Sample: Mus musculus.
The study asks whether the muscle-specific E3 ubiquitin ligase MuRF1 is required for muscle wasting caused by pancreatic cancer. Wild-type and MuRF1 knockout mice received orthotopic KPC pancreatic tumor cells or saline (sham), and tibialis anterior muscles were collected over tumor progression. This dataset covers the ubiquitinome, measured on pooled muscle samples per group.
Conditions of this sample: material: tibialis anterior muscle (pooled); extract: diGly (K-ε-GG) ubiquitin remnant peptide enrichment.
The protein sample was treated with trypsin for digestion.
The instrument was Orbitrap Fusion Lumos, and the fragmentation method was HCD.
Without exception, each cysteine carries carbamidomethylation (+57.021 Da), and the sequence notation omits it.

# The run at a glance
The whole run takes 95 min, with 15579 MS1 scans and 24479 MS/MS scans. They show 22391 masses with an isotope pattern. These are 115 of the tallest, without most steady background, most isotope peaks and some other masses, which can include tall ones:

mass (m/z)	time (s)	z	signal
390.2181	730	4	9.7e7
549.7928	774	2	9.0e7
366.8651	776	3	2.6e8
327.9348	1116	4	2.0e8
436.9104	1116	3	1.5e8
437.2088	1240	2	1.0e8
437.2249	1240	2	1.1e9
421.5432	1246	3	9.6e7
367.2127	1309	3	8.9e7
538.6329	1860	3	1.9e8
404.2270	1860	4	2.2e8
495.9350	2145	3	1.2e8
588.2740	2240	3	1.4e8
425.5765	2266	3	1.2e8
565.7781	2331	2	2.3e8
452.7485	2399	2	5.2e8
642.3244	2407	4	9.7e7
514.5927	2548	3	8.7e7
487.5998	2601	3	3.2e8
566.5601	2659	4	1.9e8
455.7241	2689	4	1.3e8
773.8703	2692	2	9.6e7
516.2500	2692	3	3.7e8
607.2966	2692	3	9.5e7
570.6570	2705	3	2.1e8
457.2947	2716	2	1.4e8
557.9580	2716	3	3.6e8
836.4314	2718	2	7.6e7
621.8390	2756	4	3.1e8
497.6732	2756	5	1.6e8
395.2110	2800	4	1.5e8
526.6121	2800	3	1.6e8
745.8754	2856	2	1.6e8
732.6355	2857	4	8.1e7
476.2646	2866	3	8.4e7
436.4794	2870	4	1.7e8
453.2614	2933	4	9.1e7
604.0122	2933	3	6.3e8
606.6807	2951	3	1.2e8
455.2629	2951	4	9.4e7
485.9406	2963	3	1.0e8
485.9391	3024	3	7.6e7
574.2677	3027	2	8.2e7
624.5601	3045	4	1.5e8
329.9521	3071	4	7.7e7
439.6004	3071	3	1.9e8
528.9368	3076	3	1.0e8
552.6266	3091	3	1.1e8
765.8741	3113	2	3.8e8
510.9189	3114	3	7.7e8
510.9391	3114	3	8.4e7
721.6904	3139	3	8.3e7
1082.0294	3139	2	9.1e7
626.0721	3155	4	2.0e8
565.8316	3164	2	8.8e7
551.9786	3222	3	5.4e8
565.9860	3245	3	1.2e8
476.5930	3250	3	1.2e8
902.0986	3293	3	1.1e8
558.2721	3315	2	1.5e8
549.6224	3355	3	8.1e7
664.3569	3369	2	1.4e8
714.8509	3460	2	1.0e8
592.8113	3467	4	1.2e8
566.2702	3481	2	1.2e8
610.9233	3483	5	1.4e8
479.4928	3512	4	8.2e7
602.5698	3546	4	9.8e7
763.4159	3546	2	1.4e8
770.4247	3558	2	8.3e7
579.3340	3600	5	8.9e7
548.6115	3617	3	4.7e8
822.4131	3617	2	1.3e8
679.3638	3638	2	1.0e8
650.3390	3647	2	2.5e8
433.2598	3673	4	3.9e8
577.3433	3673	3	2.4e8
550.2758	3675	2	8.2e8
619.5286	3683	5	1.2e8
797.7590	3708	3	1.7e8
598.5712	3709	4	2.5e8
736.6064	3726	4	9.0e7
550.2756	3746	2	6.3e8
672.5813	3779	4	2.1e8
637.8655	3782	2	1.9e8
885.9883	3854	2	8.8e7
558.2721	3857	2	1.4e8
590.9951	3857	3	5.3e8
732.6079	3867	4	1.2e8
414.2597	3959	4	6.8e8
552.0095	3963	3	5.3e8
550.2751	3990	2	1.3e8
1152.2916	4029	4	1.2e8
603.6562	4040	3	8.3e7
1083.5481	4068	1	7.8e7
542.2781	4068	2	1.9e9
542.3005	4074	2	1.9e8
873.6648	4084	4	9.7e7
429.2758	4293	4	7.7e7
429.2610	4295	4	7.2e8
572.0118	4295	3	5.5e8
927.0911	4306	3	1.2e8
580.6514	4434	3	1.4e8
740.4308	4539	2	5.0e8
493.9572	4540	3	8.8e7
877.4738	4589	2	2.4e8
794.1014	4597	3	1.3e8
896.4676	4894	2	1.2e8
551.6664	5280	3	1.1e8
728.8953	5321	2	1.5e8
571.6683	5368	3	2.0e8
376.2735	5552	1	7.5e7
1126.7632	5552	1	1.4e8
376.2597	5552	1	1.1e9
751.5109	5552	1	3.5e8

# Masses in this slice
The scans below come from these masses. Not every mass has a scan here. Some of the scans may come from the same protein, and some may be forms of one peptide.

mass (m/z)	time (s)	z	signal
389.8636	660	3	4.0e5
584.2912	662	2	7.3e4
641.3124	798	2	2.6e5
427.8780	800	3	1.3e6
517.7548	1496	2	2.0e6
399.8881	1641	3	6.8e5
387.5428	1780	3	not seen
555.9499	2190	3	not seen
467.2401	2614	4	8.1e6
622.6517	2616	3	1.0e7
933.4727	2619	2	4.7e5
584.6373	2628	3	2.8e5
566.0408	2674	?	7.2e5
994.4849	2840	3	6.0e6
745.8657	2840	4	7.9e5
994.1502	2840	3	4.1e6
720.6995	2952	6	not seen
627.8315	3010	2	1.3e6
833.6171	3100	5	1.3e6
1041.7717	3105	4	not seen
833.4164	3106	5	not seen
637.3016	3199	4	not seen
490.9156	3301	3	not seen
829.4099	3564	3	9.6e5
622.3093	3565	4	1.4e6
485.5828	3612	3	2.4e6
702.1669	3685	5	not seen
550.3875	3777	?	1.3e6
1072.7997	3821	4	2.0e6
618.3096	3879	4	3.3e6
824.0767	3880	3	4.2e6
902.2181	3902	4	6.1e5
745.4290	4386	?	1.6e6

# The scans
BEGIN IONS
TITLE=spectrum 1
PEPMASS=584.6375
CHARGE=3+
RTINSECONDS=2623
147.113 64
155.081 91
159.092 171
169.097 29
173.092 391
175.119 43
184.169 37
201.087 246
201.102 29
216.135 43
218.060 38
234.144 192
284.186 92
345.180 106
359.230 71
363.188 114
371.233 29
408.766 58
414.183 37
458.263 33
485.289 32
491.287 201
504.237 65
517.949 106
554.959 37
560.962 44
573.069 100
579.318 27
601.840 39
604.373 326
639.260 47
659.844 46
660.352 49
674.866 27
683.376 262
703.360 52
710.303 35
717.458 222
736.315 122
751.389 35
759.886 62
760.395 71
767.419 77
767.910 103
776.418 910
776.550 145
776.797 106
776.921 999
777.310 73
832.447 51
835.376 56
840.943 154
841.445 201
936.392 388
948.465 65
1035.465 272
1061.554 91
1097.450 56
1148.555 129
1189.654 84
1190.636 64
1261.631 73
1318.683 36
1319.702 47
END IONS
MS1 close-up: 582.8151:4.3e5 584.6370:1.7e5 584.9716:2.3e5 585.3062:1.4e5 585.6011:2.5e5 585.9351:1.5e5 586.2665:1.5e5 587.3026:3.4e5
Ions assigned:
y1 +K 147.113
y2 +S 234.144
y3 +E 363.188
y4 +K 491.287
y5 +L 604.373
y6 +L 717.458
y6++ 359.230
y7++ +V 408.766
y10++ +RDD 601.840
y11++ +Y 683.376
y12++ +W 776.418
y12+++ 517.949
y13++ +E 840.943
y13+++ 560.962
b2 +AE 201.087
b7 936.392
b8 +V 1035.465
b9 +L 1148.555
b10 +L 1261.631
b12++ +KE 759.886
y2-H2O 216.135
y3-H2O 345.180
y11-NH3++ 674.866
y12-H2O++ 767.419
y12-NH3++ 767.910
b12-NH3++ 751.389
a2 173.092
internal-LKE 371.233
internal-LKES 458.263
imm(W) 159.092
y12++ M+1 776.921
y13++ M+1 841.445
Hits:
- AEWYRDDVLLKESK | very high, 99%
Protein: Myomesin 2 (Myom2, Q14BI5)

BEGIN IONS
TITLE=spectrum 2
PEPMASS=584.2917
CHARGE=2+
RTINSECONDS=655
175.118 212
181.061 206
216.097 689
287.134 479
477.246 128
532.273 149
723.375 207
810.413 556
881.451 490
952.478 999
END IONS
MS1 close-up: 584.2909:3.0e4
Ions assigned:
y1 +R 175.118
y6 723.375
y7 +S 810.413
y8 +A 881.451
y9 +A 952.478
b2 +SQ 216.097
b3 +A 287.134
Hits:
- SQAASYGEAKR | very high, 99%
Protein: Myomesin 2 (Myom2, Q14BI5)

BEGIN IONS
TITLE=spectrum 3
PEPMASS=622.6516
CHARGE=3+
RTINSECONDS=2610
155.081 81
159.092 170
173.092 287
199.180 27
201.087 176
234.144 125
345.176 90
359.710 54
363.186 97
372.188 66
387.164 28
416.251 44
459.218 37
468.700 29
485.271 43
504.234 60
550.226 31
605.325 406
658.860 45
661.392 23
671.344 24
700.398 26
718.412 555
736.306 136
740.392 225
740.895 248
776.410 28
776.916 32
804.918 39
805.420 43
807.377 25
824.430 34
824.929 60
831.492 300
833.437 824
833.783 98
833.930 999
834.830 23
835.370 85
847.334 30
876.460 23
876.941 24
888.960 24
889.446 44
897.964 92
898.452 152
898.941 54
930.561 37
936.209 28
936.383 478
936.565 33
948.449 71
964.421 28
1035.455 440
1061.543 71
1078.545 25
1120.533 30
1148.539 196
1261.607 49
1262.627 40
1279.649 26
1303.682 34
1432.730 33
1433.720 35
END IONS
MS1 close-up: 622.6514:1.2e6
Relative to scan 1, the neutral mass is about 114.04 Da heavier. Recurring here: scan 1's b2, b7, b8, b9, b10, y2 and y3. Moved by the same mass, divided by the ion's charge: that scan's y4 to 605.325, y5 to 718.412, y6 to 831.492, y6++ to 416.251, y10++ to 658.860.
Ions assigned:
y2 +SK 234.144
y3 +E 363.186
y4 +K[+114.0429] 605.325
y5 +L 718.412
y5++ 359.710
y6 +L 831.492
y6++ 416.251
y7 +V 930.561
y10++ +RDD 658.860
y11++ +Y 740.392
y12++ +W 833.437
y13++ +E 897.964
b2 +AE 201.087
b3 +W 387.164
b4 +Y 550.226
b7 +RDD 936.383
b7++ 468.700
b8 +V 1035.455
b9 +L 1148.539
b10 +L 1261.607
y3-H2O 345.176
y5-H2O 700.398
y12-H2O++ 824.430
y12-NH3++ 824.929
y13-H2O++ 888.960
y13-NH3++ 889.446
a2 173.092
a9 1120.533
internal-K[+114.0429]E 372.188
internal-K[+114.0429]ES 459.218
internal-LK[+114.0429]E 485.271
imm(W) 159.092
y11++ M+1 740.895
Hits:
- AEWYRDDVLLK[+114.0429]ESK | very high, 99%
Protein: Myomesin 2 (Myom2, Q14BI5)

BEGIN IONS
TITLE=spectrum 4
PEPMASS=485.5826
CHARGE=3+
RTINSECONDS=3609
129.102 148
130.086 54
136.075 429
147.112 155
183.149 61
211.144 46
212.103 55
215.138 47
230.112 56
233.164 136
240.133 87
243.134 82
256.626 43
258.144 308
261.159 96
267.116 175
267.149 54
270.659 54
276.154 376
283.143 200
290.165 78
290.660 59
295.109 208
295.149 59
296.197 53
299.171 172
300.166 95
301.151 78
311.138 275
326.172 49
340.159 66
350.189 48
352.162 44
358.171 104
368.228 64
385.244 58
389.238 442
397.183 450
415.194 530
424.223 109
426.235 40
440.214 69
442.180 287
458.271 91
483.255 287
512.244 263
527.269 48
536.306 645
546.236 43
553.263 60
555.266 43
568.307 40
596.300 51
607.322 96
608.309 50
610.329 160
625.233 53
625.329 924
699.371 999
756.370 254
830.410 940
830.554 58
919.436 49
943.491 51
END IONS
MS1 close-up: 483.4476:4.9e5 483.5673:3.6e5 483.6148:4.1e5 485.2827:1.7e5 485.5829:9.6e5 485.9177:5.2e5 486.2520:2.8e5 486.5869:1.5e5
Ions assigned:
y1 +K 147.112
y2 +E 276.154
y3 +I 389.238
y4 +F 536.306
y5 +Y 699.371
y5++ 350.189
y6 +M 830.410
y7 +L 943.491
b2 +GK[+114.0429] 300.166
b3 +D 415.194
b4 +P 512.244
b4++ 256.626
b5 +L 625.329
b6 +M 756.370
b7 +Y 919.436
y1-H2O 129.102
y1-NH3 130.086
y2-H2O 258.144
b2-NH3 283.143
b3-H2O 397.183
b5-H2O 607.322
b5-NH3 608.309
internal-PL-CO 183.149
internal-PL 211.144
internal-IE-CO 215.138
internal-FI-CO 233.164
internal-IE 243.134
internal-FI 261.159
internal-MY-CO 267.116
internal-MY 295.109
internal-YF 311.138
internal-DPL 326.172
internal-K[+114.0429]D 358.171
internal-YFI 424.223
internal-MYF 442.180
internal-YFIE 553.263
internal-LMYF 555.266
internal-K[+114.0429]DPL 568.307
imm(Y) 136.075
Hits:
- GK[+114.0429]DPLMYFIEK | very high, 99%
Protein: Myomesin 2 (Myom2, Q14BI5)

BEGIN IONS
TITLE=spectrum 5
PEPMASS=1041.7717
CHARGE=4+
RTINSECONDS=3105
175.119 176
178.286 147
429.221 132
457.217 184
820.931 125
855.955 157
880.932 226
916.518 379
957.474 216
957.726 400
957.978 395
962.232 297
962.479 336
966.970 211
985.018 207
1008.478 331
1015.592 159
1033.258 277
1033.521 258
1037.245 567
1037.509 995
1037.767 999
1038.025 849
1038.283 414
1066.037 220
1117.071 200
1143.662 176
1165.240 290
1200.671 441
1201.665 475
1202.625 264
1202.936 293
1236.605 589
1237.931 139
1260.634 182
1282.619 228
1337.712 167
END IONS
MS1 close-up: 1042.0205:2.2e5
Ions assigned:
y1 +R 175.119
y9 916.518
y10 +V 1015.592
y11 +Q 1143.662
y12 +G 1200.671
y13 +H 1337.712
y17++ 855.955
y21++ 1066.037
y24++ +TAT 1202.625
b4 457.217
b17-H2O++ 957.474
b18-NH3++ 1008.478
a4 429.221
p-NH3++++ 1037.245
b17-H2O++ M+1 957.978
y12 M+1 1201.665
Hits:
- YGVHTLEINRANFEDTATYSAVATNSHGQVSTNAAVVVR at M+1 | moderate, 80%
- none of these | very low, 20%
Protein: Myomesin 2 (Myom2, Q14BI5), if the peptide is right

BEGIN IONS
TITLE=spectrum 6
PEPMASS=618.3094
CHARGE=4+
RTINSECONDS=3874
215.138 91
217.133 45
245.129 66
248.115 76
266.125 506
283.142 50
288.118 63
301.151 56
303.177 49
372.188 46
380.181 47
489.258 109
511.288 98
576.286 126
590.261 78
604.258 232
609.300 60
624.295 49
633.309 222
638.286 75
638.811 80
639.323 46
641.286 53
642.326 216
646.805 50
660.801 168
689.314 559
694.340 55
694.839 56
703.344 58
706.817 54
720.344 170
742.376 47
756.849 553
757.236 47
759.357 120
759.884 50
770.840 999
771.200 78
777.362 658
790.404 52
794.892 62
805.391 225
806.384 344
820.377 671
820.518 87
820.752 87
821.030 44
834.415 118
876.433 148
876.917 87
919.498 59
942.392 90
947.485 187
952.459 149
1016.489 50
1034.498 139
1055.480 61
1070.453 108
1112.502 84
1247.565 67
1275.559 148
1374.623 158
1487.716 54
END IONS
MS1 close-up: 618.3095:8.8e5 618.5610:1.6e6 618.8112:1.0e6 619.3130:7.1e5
Ions assigned:
y2 +QR 303.177
y3 +W 489.258
y3++ 245.129
y4 +S 576.286
y5 +G 633.309
y6 +S 720.344
y7 +G 777.362
y8 +V 876.433
y10 +SA 1034.498
y12++ +EK[+114.0429] 703.344
y13++ +I 759.884
b3 +GKD 301.151
b5 +PL 511.288
b6 +M 642.326
b7 +Y 805.391
b8 +F 952.459
y7-H2O 759.357
y7-H2O++ 380.181
y10-H2O 1016.489
y12-H2O++ 694.340
y12-NH3++ 694.839
b3-H2O 283.142
Hits:
- GKDPLMYFIEK[+114.0429]SAVGSGSWQR | very high, 99%
Protein: Myomesin 2 (Myom2, Q14BI5)

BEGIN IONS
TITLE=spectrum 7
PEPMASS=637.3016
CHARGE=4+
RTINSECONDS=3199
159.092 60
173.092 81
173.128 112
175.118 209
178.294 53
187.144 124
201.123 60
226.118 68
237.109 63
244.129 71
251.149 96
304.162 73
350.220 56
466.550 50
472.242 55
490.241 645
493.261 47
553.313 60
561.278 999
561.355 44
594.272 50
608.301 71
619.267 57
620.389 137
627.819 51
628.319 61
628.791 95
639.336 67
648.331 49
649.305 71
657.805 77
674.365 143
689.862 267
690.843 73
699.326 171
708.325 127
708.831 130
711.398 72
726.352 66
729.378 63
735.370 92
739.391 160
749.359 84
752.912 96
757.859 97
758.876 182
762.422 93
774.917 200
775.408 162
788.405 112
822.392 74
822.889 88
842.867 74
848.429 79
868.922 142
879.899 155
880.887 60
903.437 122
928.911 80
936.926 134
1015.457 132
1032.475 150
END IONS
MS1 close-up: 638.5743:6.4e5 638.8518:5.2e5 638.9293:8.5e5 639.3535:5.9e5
Ions assigned:
y1 +R 175.118
y2 +E 304.162
y3 +W 490.241
y4 +A 561.278
y5 +L 674.365
y6 +N 788.405
y7 +D 903.437
y8 +E 1032.475
b2 +DK 244.129
b4 +LD 472.242
b10++ 657.805
b11++ +T 708.325
b12++ +V 757.859
b13++ +E 822.392
b14++ +D 879.899
b15++ +N 936.926
y3-NH3++ 237.109
y8-NH3 1015.457
b2-H2O 226.118
b11-H2O++ 699.326
b12-NH3++ 749.359
internal-TV-CO 173.128
internal-TV 201.123
imm(W) 159.092
b11++ M+1 708.831
b13++ M+1 822.889
Hits:
- DKLDKYFM[+15.9949]EQTVEDNLAWER | very high, 99%
Protein: Myomesin 2 (Myom2, Q14BI5)

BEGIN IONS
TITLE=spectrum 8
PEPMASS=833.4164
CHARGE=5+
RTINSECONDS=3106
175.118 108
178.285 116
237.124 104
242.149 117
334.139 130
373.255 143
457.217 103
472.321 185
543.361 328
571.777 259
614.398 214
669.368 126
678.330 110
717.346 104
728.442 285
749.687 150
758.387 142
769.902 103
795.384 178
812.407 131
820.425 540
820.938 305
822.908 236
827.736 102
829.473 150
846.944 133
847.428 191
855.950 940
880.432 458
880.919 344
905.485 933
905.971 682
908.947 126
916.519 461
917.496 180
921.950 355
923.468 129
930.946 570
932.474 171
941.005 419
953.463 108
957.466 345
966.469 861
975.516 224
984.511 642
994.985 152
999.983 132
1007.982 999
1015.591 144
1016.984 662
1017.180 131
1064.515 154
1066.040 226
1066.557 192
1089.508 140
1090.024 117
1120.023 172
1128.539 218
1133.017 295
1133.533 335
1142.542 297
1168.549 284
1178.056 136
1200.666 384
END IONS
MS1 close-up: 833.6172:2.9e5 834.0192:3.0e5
Ions assigned:
y1 +R 175.118
y3 +VV 373.255
y4 +V 472.321
y5 +A 543.361
y6 +A 614.398
y7 +N 728.442
y8 +T 829.473
y9 +S 916.519
y10 +V 1015.591
y12 +GQ 1200.666
y13++ +H 669.368
y15++ +NS 769.902
y16++ +T 820.425
y17++ +A 855.950
y18++ +V 905.485
y19++ +A 941.005
y20++ +S 984.511
y21++ +Y 1066.040
y27+++ 932.474
b4 457.217
b13++ 758.387
b14++ +E 822.908
b15++ +D 880.432
b16++ +T 930.946
b17++ +A 966.469
b18++ +T 1016.984
b18+++ 678.330
y17-H2O++ 846.944
y17-NH3++ 847.428
y20-H2O++ 975.516
b16-H2O++ 921.950
b17-H2O++ 957.466
b18-H2O++ 1007.982
b19-H2O++ 1089.508
b19-NH3++ 1090.024
b20-H2O++ 1133.017
b20-NH3++ 1133.533
b21-H2O++ 1168.549
internal-AVA 242.149
Hits:
- YGVHTLEINRANFEDTATYSAVATNSHGQVSTNAAVVVR | very high, 99%
Protein: Myomesin 2 (Myom2, Q14BI5)

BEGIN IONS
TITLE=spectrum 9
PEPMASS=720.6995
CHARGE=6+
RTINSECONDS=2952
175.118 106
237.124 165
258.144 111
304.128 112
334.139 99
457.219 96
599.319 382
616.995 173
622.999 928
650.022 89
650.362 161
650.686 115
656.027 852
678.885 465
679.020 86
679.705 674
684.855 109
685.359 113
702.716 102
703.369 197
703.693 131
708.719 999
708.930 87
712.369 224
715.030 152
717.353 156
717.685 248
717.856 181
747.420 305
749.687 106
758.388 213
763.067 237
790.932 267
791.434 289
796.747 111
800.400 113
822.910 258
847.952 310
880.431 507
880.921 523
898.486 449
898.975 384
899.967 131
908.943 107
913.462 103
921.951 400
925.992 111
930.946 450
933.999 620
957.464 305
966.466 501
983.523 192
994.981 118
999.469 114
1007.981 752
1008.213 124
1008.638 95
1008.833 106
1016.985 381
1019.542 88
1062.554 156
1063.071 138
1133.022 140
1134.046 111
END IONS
Compared with scan 8, this peptide measures about 156.11 Da heavier. Recurring here: that scan's b4, b13++, b14++, b15++, b16++, b17++, b18++ and y1. Moved by the same mass, divided by the ion's charge: that scan's y13++ to 747.420 (y14++ here), y15++ to 847.952 (y16++ here), y16++ to 898.486 (y17++ here), y17++ to 933.999 (y18++ here), y18++ to 983.523 (y19++ here).
Ions assigned:
y1 +R 175.118
y13++ 678.885
y14++ +H 747.420
y15++ +S 790.932
y16++ +N 847.952
y17++ +T 898.486
y17+++ 599.319
y18++ +A 933.999
y18+++ 622.999
y19++ +V 983.523
y19+++ 656.027
y20+++ +A 679.705
y21++ +S 1062.554
y21+++ 708.719
y22+++ +Y 763.067
y23+++ +T 796.747
b4 457.219
b7 +TLE 800.400
b8 +I 913.462
b12++ 684.855
b13++ +F 758.388
b14++ +E 822.910
b15++ +D 880.431
b16++ +T 930.946
b17++ +A 966.466
b18++ +T 1016.985
b16-H2O++ 921.951
b17-H2O++ 957.464
b18-H2O++ 1007.981
b20-H2O++ 1133.022
p-H2O^6 717.685
p-NH3^6 717.856
internal-SAV 258.144
b12++ M+1 685.359
y15++ M+1 791.434
Hits:
- YGVHTLEINRANFEDTATYSAVATNSHGQVSTNAAVVVRR | very high, 99%
Protein: Myomesin 2 (Myom2, Q14BI5)

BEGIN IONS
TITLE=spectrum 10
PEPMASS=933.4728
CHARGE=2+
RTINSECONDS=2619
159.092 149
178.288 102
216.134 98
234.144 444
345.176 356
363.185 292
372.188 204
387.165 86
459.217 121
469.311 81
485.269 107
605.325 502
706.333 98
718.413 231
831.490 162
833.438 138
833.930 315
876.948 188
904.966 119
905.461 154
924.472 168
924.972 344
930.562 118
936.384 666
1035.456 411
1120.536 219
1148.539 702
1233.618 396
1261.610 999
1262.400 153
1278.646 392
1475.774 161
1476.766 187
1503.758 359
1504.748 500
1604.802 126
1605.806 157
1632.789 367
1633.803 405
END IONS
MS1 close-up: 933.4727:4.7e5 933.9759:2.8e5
Same neutral mass as scan 3, at another charge and at about the same time. Shared peaks include that scan's b10, y2, y3, y4, y5, y6, y7 and y12++.
Ions assigned:
y2 +SK 234.144
y3 +E 363.185
y4 +K[+114.0429] 605.325
y5 +L 718.413
y6 +L 831.490
y7 +V 930.562
y12++ 833.438
b3 +AEW 387.165
b5 +YR 706.333
b7 +DD 936.384
b8 +V 1035.456
b9 +L 1148.539
b10 +L 1261.610
b11 +K[+114.0429] 1503.758
b12 +E 1632.789
y2-H2O 216.134
y3-H2O 345.176
a9 1120.536
a10 1233.618
a12 1604.802
p-H2O++ 924.472
p-NH3++ 924.972
internal-K[+114.0429]E 372.188
internal-K[+114.0429]ES 459.217
internal-LLK[+114.0429] 469.311
internal-LK[+114.0429]E 485.269
imm(W) 159.092
b11 M+1 1504.748
a12 M+1 1605.806
b12 M+1 1633.803
Hits:
- AEWYRDDVLLK[+114.0429]ESK | very high, 99%
Protein: Myomesin 2 (Myom2, Q14BI5)

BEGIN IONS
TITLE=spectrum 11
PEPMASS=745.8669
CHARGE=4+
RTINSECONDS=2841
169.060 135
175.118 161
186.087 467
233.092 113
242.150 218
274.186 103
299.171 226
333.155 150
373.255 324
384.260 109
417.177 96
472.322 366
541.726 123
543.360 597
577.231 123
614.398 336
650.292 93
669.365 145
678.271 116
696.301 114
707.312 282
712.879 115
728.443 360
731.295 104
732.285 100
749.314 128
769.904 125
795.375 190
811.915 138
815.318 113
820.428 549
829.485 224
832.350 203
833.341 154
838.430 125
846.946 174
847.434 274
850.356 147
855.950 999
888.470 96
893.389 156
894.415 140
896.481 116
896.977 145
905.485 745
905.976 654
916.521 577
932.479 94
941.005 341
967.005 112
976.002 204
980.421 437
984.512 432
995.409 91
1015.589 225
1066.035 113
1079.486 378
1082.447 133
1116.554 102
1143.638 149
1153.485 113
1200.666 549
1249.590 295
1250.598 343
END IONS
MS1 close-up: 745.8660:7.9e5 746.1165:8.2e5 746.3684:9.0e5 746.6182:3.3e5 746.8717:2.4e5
Relative to scan 8, this peptide measures about 1182.61 Da lighter. Recurring here: that scan's y13++, y15++, y16++, y17++, y18++, y19++, y20++ and y21++.
Ions assigned:
y1 +R 175.118
y2 +V 274.186
y3 +V 373.255
y4 +V 472.322
y5 +A 543.360
y6 +A 614.398
y7 +N 728.443
y8 +T 829.485
y9 +S 916.521
y10 +V 1015.589
y11 +Q 1143.638
y12 +G 1200.666
y13++ +H 669.365
y14++ +S 712.879
y15++ +N 769.904
y16++ +T 820.428
y17++ +A 855.950
y18++ +V 905.485
y19++ +A 941.005
y20++ +S 984.512
y21++ +Y 1066.035
b2 +AN 186.087
b3 +F 333.155
b5 +ED 577.231
b6 +T 678.271
b7 +A 749.314
b8 +T 850.356
y16-NH3++ 811.915
y17-H2O++ 846.946
y17-NH3++ 847.434
y18-H2O++ 896.481
y18-NH3++ 896.977
y19-NH3++ 932.479
y20-NH3++ 976.002
b2-NH3 169.060
b7-H2O 731.295
b7-NH3 732.285
b8-H2O 832.350
b9-H2O 995.409
b10-H2O 1082.447
b11-H2O 1153.485
Hits:
- ANFEDTATYSAVATNSHGQVSTNAAVVVR | very high, 99%
Protein: Myomesin 2 (Myom2, Q14BI5)
Probable second peptide in the scan: LQGIVSWGSGCAQK, 2+, precursor 745.87. Ions: b2 242.150, b3 299.171, y6 650.292, y7 707.312, y8 893.389, y9 980.421, y10 1079.486, y12 1249.590

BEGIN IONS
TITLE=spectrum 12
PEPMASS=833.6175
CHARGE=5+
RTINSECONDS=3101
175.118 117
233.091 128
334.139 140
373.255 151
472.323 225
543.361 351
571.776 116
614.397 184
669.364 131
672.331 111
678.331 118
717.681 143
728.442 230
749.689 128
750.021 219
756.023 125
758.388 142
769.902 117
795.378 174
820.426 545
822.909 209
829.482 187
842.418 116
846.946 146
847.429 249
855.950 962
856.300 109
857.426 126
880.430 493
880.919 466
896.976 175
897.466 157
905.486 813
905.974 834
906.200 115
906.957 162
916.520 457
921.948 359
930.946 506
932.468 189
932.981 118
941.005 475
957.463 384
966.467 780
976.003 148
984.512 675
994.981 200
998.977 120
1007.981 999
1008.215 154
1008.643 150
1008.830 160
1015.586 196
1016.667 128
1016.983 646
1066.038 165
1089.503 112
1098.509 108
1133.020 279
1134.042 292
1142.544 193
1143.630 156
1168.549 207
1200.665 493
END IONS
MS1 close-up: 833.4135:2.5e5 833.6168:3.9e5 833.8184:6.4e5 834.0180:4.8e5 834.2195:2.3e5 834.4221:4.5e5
Ions assigned:
y1 +R 175.118
y3 +VV 373.255
y4 +V 472.323
y5 +A 543.361
y6 +A 614.397
y7 +N 728.442
y8 +T 829.482
y9 +S 916.520
y10 +V 1015.586
y11 +Q 1143.630
y12 +G 1200.665
y13++ +H 669.364
y15++ +NS 769.902
y16++ +T 820.426
y17++ +A 855.950
y18++ +V 905.486
y19++ +A 941.005
y20++ +S 984.512
y21++ +Y 1066.038
y27+++ 932.468
b13++ 758.388
b14++ +E 822.909
b15++ +D 880.430
b16++ +T 930.946
b17++ +A 966.467
b18++ +T 1016.983
b18+++ 678.331
b19++ +Y 1098.509
y17-H2O++ 846.946
y17-NH3++ 847.429
y18-NH3++ 896.976
y20-NH3++ 976.003
b16-H2O++ 921.948
b17-H2O++ 957.463
b18-H2O++ 1007.981
b19-H2O++ 1089.503
b20-H2O++ 1133.020
b21-H2O++ 1168.549
Hits:
- YGVHTLEINRANFEDTATYSAVATNSHGQVSTNAAVVVR at M+1 | very high, 99%
Protein: Myomesin 2 (Myom2, Q14BI5)

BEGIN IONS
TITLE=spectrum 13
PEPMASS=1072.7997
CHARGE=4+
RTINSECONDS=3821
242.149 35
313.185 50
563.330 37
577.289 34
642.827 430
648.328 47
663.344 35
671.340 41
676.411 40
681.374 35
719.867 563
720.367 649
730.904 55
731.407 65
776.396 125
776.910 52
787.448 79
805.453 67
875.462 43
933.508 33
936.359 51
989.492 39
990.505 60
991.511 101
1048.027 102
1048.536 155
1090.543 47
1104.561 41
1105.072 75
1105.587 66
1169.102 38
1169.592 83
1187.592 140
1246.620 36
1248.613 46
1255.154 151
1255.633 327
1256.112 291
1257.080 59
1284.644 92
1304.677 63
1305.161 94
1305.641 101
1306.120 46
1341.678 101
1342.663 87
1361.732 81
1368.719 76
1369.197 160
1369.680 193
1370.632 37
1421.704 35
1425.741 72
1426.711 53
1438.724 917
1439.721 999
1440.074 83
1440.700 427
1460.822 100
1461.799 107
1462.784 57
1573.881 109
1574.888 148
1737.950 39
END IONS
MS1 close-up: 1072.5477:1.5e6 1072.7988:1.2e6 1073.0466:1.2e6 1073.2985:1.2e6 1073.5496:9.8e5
Ions assigned:
y5 577.289
y6 +A 648.328
y7 +Q 776.396
y8 +V 875.462
y9 +N 989.492
y10 +T 1090.543
y11 +P 1187.592
y12 +P 1284.644
y12++ 642.827
y13 +G 1341.678
y13++ 671.340
y14 +P 1438.724
y14++ 719.867
b2 +LQ 242.149
b3 +A 313.185
b5 +IH 563.330
b6 +L 676.411
b7 +E 805.453
b9 +GE 991.511
b12 +KEI 1361.732
b12++ 681.374
b13 +V 1460.822
b13++ 730.904
b14 +I 1573.881
b14++ 787.448
b16++ +YQ[+0.9840] 933.508
b18++ +DD 1048.536
b19++ +L 1105.072
b20++ +E 1169.592
b22++ +GD 1255.633
b23++ +V 1305.161
b24++ +Q 1369.197
b25++ +I 1425.741
y14-NH3 1421.704
b22-H2O++ 1246.620
y14++ M+1 720.367
b13++ M+1 731.407
y14 M+1 1439.721
b14 M+1 1574.888
Hits:
- LQAIHLEGEKEIVIYQ[+0.9840]DDLEGDVQIPGPPTNVQASEVSR | moderate, 80%
- LQAIHLEGEKEIVIYQDDLEGDVQIPGPPTNVQASEVSR at M+1 | very low, 10%
Protein: Myomesin 2 (Myom2, Q14BI5)

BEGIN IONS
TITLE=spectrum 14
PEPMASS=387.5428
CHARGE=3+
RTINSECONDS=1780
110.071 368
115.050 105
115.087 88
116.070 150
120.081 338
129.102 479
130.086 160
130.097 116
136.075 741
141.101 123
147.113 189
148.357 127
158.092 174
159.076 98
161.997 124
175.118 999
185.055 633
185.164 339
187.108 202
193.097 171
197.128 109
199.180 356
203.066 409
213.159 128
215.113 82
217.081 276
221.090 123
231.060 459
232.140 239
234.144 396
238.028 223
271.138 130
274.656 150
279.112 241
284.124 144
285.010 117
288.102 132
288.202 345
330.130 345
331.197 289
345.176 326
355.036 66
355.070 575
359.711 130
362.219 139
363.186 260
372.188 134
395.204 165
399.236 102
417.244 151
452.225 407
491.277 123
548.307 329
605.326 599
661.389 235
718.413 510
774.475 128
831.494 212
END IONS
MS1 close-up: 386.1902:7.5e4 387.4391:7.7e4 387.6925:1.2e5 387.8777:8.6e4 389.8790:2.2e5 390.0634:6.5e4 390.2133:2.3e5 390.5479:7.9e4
Relative to scan 10, the neutral mass is about 705.32 Da lighter. The peaks in common include that scan's y2, y3, y4, y5 and y6. Moved by the same mass: scan 10's b7 to 231.060 (b2 here), b8 to 330.130 (b3 here).
Ions assigned:
y1 +K 147.113
y2 +S 234.144
y3 +E 363.186
y4 +K[+114.0429] 605.326
y5 +L 718.413
y5++ 359.711
y6 +L 831.494
b2 +DD 231.060
b3 +V 330.130
y1-H2O 129.102
y1-NH3 130.086
y3-H2O 345.176
a2 203.066
Hits:
- DDVLLK[+114.0429]ESK | very high, 99%
Protein: Myomesin 2 (Myom2, Q14BI5)

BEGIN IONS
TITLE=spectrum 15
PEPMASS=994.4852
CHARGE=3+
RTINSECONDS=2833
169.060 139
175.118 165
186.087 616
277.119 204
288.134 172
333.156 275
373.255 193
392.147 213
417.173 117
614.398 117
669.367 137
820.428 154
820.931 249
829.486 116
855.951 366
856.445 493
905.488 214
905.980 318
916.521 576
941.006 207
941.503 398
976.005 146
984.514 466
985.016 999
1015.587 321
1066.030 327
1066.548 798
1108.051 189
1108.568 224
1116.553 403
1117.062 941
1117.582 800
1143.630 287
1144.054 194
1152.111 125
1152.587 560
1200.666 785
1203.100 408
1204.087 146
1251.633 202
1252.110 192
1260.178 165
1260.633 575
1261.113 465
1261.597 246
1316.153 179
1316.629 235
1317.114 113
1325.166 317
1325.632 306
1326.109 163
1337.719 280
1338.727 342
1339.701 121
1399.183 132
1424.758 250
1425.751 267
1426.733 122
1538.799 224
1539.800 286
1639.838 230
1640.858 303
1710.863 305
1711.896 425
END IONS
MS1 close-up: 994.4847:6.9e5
Ions assigned:
y1 +R 175.118
y3 +VV 373.255
y6 +AAV 614.398
y8 +TN 829.486
y9 +S 916.521
y10 +V 1015.587
y11 +Q 1143.630
y12 +G 1200.666
y13 +H 1337.719
y13++ 669.367
y14 +S 1424.758
y15 +N[+0.9840] 1539.800
y16 +T 1640.858
y16++ 820.931
y17 +A 1711.896
y17++ 856.445
y18++ +V 905.980
y19++ +A 941.503
y20++ +S 985.016
y21++ +Y 1066.548
y22++ +T 1117.062
y23++ +A 1152.587
y24++ +T 1203.100
y25++ +D 1260.633
y26++ +E 1325.166
b2 +AN 186.087
b3 +F 333.156
y20-H2O++ 976.005
y22-H2O++ 1108.051
y22-NH3++ 1108.568
y23-NH3++ 1144.054
y25-H2O++ 1251.633
y25-NH3++ 1252.110
y26-H2O++ 1316.153
y26-NH3++ 1316.629
b2-NH3 169.060
internal-FE 277.119
internal-FED 392.147
y13 M+1 1338.727
y14 M+1 1425.751
Hits:
- ANFEDTATYSAVATN[+0.9840]SHGQVSTNAAVVVR | very low, 35%
- none of these | moderate, 65%
Protein: Myomesin 2 (Myom2, Q14BI5), if the peptide is right

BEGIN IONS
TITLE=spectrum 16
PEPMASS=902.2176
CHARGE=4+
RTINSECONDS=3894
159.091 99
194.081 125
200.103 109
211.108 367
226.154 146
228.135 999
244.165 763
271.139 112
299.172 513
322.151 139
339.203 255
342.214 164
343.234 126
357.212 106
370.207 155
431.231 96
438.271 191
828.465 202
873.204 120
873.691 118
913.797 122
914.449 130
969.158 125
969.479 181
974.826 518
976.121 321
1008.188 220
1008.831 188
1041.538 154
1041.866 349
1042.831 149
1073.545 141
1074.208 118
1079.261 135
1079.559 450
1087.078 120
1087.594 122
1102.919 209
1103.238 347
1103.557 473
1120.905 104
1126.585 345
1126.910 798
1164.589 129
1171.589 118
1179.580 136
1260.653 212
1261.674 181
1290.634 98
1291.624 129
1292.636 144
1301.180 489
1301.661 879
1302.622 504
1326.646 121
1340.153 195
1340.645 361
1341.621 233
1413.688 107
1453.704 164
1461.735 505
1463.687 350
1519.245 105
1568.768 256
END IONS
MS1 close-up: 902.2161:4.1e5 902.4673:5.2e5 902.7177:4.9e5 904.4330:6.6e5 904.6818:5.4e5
Ions assigned:
y2 +PK 244.165
y3 +V 343.234
y6 +GWK[+114.0429] 828.465
y10 1260.653
y25++ 1461.735
y25+++ 974.826
y27+++ +TV 1041.538
y30+++ +AAL 1126.585
b2 +VQ 228.135
b3 +A 299.172
b4 +A 370.207
y2-H2O 226.154
y22-NH3++ 1292.636
b2-NH3 211.108
b22-NH3++ 1164.589
a4 342.214
internal-QAA 271.139
internal-PSH 322.151
internal-AALT 357.212
internal-PYGI 431.231
imm(W) 159.091
y27+++ M+1 1041.866
y30+++ M+1 1126.910
Hits:
- VQAALTVPSHPYGITLLNCDGHSMTLGWK[+114.0429]VPK at M+1 | moderate, 80%
- VQAALTVPSHPYGITLLN[+0.9840]CDGHSMTLGWK[+114.0429]VPK | very low, 5%
Protein: Myomesin 2 (Myom2, Q14BI5)

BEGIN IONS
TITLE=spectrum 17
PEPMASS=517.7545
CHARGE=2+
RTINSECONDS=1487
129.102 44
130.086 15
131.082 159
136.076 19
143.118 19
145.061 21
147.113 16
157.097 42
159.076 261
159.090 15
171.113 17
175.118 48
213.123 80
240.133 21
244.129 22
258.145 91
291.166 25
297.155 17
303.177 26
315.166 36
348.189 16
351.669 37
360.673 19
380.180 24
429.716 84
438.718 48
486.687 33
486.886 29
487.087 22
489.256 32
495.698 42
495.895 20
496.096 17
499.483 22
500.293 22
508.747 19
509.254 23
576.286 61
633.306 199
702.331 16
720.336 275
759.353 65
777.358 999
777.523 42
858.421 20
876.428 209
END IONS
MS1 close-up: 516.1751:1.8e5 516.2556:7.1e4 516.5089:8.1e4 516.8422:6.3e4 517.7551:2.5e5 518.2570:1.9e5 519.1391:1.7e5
Against scan 6, this peptide measures about 1435.71 Da lighter. Recurring here: that scan's y2, y3, y4, y5, y6, y7 and y8.
Ions assigned:
y1 +R 175.118
y2 +Q 303.177
y3 +W 489.256
y4 +S 576.286
y5 +G 633.306
y6 +S 720.336
y6++ 360.673
y7 +G 777.358
y8 +V 876.428
y8++ 438.718
b2 +SA 159.076
b3 +V 258.145
b4 +G 315.166
y6-H2O 702.331
y6-H2O++ 351.669
y7-H2O 759.353
y7-H2O++ 380.180
y8-H2O 858.421
y8-H2O++ 429.716
b3-H2O 240.133
b4-H2O 297.155
a2 131.082
p-H2O++ 508.747
internal-VG-CO 129.102
internal-AV-CO 143.118
internal-GS 145.061
internal-VG 157.097
internal-AV 171.113
internal-VGS 244.129
imm(W) 159.090
Hits:
- SAVGSGSWQR | very high, 99%
Protein: Myomesin 2 (Myom2, Q14BI5)

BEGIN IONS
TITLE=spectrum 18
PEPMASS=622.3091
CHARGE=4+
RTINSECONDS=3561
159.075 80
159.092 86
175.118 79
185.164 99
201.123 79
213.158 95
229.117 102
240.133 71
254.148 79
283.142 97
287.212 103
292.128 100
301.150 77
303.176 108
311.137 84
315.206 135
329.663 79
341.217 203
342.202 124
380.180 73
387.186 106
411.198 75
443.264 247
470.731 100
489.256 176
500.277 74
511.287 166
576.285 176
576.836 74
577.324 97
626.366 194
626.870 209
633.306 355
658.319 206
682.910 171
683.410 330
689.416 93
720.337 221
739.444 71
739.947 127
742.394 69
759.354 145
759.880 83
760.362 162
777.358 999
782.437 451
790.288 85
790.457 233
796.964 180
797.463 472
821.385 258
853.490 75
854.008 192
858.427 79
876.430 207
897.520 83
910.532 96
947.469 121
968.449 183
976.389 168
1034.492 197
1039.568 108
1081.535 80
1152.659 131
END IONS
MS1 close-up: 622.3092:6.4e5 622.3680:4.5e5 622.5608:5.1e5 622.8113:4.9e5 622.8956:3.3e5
Relative to scan 6, this peptide measures about 16.00 Da heavier. The peaks in common include that scan's y3, y4, y5, y6, y7, y8, y10 and y13++. Moved by the same mass: that scan's b6 to 658.319, b7 to 821.385, b8 to 968.449.
Ions assigned:
y1 +R 175.118
y2 +Q 303.176
y3 +W 489.256
y4 +S 576.285
y5 +G 633.306
y6 +S 720.337
y7 +G 777.358
y8 +V 876.430
y9 +A 947.469
y10 +S 1034.492
y13++ +IEK[+114.0429] 759.880
b3 +GKD 301.150
b5 +PL 511.287
b6 +M[+15.9949] 658.319
b6++ 329.663
b7 +Y 821.385
b7++ 411.198
b8 +F 968.449
b9 +I 1081.535
y7-H2O 759.354
y7-H2O++ 380.180
y8-H2O 858.427
b3-H2O 283.142
internal-SA 159.075
internal-YF 311.137
internal-K[+114.0429]SAV 500.277
imm(W) 159.092
Hits:
- GKDPLM[+15.9949]YFIEK[+114.0429]SAVGSGSWQR | very high, 99%
Protein: Myomesin 2 (Myom2, Q14BI5)

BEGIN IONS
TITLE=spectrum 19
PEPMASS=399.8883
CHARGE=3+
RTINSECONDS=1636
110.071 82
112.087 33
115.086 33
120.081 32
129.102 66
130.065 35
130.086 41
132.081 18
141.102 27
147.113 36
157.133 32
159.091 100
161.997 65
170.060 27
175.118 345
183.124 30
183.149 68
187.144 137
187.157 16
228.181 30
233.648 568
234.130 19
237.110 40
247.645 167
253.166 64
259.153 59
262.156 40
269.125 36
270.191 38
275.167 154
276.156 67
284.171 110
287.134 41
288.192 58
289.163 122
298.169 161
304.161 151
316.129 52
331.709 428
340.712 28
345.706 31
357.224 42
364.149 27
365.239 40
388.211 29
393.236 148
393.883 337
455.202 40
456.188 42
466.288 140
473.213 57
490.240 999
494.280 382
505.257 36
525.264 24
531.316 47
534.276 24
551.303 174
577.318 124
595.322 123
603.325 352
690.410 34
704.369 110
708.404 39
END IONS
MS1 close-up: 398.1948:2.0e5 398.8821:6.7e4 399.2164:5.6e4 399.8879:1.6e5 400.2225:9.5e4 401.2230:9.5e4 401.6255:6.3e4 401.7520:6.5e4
Ions assigned:
y1 +R 175.118
y2 +E 304.161
y3 +W 490.240
y4 +I 603.325
y5 +T 704.369
b2 +LR 270.191
b3 +S 357.224
b4 +H 494.280
b4++ 247.645
b5 +T 595.322
b5++ 298.169
y2-NH3 287.134
y3-NH3 473.213
y3-NH3++ 237.110
y8-NH3++ 534.276
b2-NH3 253.166
b5-H2O 577.318
b5-H2O++ 289.163
b6-H2O 690.410
b6-H2O++ 345.706
a4 466.288
p-H2O+++ 393.883
internal-WE 316.129
imm(H) 110.071
imm(R-NH3) 112.087
imm(W) 159.091
Hits:
- LRSHTIWER | very high, 99%
Protein: Myomesin 2 (Myom2, Q14BI5)

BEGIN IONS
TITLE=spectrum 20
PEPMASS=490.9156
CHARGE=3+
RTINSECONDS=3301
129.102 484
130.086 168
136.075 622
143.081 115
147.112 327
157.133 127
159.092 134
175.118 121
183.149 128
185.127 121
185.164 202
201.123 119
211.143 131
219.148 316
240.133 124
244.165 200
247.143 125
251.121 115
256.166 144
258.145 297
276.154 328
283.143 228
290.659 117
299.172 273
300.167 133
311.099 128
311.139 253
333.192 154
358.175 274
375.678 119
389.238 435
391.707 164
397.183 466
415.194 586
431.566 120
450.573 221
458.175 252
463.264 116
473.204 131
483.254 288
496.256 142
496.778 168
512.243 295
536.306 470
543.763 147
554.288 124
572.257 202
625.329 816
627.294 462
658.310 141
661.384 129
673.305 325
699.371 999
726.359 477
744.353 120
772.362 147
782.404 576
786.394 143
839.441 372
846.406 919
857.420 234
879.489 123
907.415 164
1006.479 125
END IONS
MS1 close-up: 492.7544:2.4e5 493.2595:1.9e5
Against scan 4, this peptide measures about 16.00 Da heavier. Shared peaks include scan 4's b3, b4, b5, y1, y2, y3, y4 and y5. Shifted by that mass: scan 4's b6 to 772.362, y6 to 846.406.
Ions assigned:
y1 +K 147.112
y2 +E 276.154
y3 +I 389.238
y4 +F 536.306
y5 +Y 699.371
y6 +M[+15.9949] 846.406
b2 +GK[+114.0429] 300.167
b3 +D 415.194
b4 +P 512.243
b5 +L 625.329
b6 +M[+15.9949] 772.362
y1-H2O 129.102
y1-NH3 130.086
y2-H2O 258.145
y6-CH4SO 782.404
b2-NH3 283.143
b3-H2O 397.183
internal-PL-CO 183.149
internal-PL 211.143
internal-YF 311.139
internal-M[+15.9949]YF 458.175
internal-DPLM[+15.9949] 473.204
imm(Y) 136.075
Hits:
- GK[+114.0429]DPLM[+15.9949]YFIEK | very high, 99%
Protein: Myomesin 2 (Myom2, Q14BI5)

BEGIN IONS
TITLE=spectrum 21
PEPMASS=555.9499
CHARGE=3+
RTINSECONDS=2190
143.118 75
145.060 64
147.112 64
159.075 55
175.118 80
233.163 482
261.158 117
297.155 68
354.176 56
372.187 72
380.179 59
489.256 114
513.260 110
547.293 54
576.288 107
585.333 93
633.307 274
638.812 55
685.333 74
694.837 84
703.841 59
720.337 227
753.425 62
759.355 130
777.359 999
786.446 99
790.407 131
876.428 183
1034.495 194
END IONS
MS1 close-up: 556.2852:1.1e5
Relative to scan 6, this peptide measures about 804.38 Da lighter. Shared peaks include scan 6's y3, y4, y5, y6, y7, y8 and y10.
Ions assigned:
y1 +R 175.118
y3 +WQ 489.256
y4 +S 576.288
y5 +G 633.307
y6 +S 720.337
y7 +G 777.359
y8 +V 876.428
y10 +SA 1034.495
y11++ +K[+114.0429] 638.812
b2 +FI 261.158
b6 790.407
y7-H2O 759.355
y7-H2O++ 380.179
y12-NH3++ 694.837
b3-H2O 372.187
a2 233.163
internal-GS 145.060
internal-SA 159.075
Hits:
- FIEK[+114.0429]SAVGSGSWQR | very high, 99%
Protein: Myomesin 2 (Myom2, Q14BI5)

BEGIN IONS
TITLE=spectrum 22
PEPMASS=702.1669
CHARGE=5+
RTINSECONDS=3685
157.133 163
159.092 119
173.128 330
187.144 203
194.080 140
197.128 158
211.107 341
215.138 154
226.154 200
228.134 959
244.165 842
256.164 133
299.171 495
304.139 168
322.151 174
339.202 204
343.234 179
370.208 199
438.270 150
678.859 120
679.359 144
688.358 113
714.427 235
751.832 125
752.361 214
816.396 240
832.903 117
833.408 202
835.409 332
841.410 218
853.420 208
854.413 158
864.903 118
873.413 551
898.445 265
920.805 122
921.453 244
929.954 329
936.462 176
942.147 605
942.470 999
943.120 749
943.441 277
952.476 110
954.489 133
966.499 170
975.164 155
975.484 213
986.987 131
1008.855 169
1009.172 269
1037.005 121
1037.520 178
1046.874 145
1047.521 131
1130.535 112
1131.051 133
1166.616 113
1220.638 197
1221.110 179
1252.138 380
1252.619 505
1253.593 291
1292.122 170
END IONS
Ions assigned:
y2 +PK 244.165
y3 +V 343.234
y6 +GWK 714.427
y12++ 678.859
y14++ +CD 816.396
y15++ +N 873.413
y16++ +L 929.954
y18++ +TL 1037.005
y22++ 1252.138
y25+++ +PSH 942.147
y26+++ +V 975.164
y27+++ +T 1008.855
b2 +VQ 228.134
b3 +A 299.171
b4 +A 370.208
y2-H2O 226.154
y15-CH4SO++ 841.410
y15-NH3++ 864.903
y16-NH3++ 921.453
b2-NH3 211.107
internal-AAL 256.164
internal-PSH-H2O 304.139
internal-PSH 322.151
imm(W) 159.092
y12++ M+1 679.359
Hits:
- VQAALTVPSHPYGITLLNCDGHSM[+15.9949]TLGWKVPK | high, 90%
Protein: Myomesin 2 (Myom2, Q14BI5)

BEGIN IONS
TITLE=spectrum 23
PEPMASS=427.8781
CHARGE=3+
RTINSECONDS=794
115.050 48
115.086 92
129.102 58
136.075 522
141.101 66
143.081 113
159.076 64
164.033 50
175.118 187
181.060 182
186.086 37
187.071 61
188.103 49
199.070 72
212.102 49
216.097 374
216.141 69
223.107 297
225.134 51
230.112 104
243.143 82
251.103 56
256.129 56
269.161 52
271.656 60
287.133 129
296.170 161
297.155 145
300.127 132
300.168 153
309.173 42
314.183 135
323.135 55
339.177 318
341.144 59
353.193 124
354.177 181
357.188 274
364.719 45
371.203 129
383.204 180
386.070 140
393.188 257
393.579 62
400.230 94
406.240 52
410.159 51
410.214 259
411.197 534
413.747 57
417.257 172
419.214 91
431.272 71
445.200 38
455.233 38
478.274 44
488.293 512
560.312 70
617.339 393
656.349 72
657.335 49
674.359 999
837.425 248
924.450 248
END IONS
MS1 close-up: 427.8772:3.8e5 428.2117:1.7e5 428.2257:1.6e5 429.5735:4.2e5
Compared with scan 2, this peptide measures about 114.04 Da heavier. Recurring here: that scan's b2, b3 and y1. Shifted by that mass: scan 2's y6 to 837.425, y7 to 924.450.
Ions assigned:
y1 +R 175.118
y2 +K[+114.0429] 417.257
y3 +A 488.293
y4 +E 617.339
y4++ 309.173
y5 +G 674.359
y6 +Y 837.425
y6++ 419.214
y7 +S 924.450
b2 +SQ 216.097
b3 +A 287.133
b5 +AS 445.200
y2-NH3 400.230
y4-H2O++ 300.168
y5-H2O 656.349
y5-NH3 657.335
y6-H2O++ 410.214
b2-NH3 199.070
b4-NH3 341.144
a2 188.103
internal-AA-CO 115.086
internal-AA 143.081
internal-AS 159.076
internal-GE 187.071
internal-AAS-H2O 212.102
internal-SY-CO 223.107
internal-AAS 230.112
internal-SY 251.103
internal-AK[+114.0429] 314.183
imm(Y) 136.075
Hits:
- SQAASYGEAK[+114.0429]R | very high, 99%
Protein: Myomesin 2 (Myom2, Q14BI5)

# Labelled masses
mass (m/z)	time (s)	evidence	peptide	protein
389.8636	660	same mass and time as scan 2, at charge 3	SQAASYGEAKR	Myom2
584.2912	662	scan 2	SQAASYGEAKR	Myom2
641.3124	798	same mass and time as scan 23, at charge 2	SQAASYGEAK[+114.0429]R	Myom2
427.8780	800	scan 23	SQAASYGEAK[+114.0429]R	Myom2
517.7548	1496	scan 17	SAVGSGSWQR	Myom2
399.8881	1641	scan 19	LRSHTIWER	Myom2
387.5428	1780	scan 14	DDVLLK[+114.0429]ESK	Myom2
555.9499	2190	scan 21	FIEK[+114.0429]SAVGSGSWQR	Myom2
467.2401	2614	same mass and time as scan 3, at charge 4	AEWYRDDVLLK[+114.0429]ESK	Myom2
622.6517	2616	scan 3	AEWYRDDVLLK[+114.0429]ESK	Myom2
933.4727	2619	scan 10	AEWYRDDVLLK[+114.0429]ESK	Myom2
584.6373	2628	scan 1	AEWYRDDVLLKESK	Myom2
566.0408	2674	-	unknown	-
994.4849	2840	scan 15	ANFEDTATYSAVATN[+0.9840]SHGQVSTNAAVVVR (only a guess)	Myom2, if the peptide is right
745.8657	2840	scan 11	ANFEDTATYSAVATNSHGQVSTNAAVVVR	Myom2
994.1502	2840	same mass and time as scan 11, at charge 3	ANFEDTATYSAVATNSHGQVSTNAAVVVR	Myom2
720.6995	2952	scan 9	YGVHTLEINRANFEDTATYSAVATNSHGQVSTNAAVVVRR	Myom2
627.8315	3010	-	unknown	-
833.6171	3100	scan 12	YGVHTLEINRANFEDTATYSAVATNSHGQVSTNAAVVVR at M+1	Myom2
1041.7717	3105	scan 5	YGVHTLEINRANFEDTATYSAVATNSHGQVSTNAAVVVR at M+1 (uncertain)	Myom2, if the peptide is right
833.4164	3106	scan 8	YGVHTLEINRANFEDTATYSAVATNSHGQVSTNAAVVVR	Myom2
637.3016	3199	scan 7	DKLDKYFM[+15.9949]EQTVEDNLAWER	Myom2
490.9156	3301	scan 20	GK[+114.0429]DPLM[+15.9949]YFIEK	Myom2
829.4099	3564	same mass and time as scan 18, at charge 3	GKDPLM[+15.9949]YFIEK[+114.0429]SAVGSGSWQR	Myom2
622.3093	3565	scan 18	GKDPLM[+15.9949]YFIEK[+114.0429]SAVGSGSWQR	Myom2
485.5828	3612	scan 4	GK[+114.0429]DPLMYFIEK	Myom2
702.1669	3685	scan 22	VQAALTVPSHPYGITLLNCDGHSM[+15.9949]TLGWKVPK	Myom2
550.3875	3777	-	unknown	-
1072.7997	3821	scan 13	LQAIHLEGEKEIVIYQ[+0.9840]DDLEGDVQIPGPPTNVQASEVSR (uncertain)	Myom2
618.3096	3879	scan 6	GKDPLMYFIEK[+114.0429]SAVGSGSWQR	Myom2
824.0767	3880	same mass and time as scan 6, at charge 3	GKDPLMYFIEK[+114.0429]SAVGSGSWQR	Myom2
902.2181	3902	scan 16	VQAALTVPSHPYGITLLNCDGHSMTLGWK[+114.0429]VPK at M+1 (uncertain)	Myom2
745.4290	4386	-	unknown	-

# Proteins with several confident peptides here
- Scans 1, 2, 3, 4, 6, 7, 8, 9, 10, 11, 12, 13, 14, 16, 17, 18, 19, 20, 21, 22 and 23: 14 peptides of Myomesin 2 (Myom2, Q14BI5). These scans cover residues 91-101, 124-143, 160-168, 209-248, 314-327, 486-524, 538-558 and 704-735 of its 1463 residues. Scans 5 and 15 may belong here too.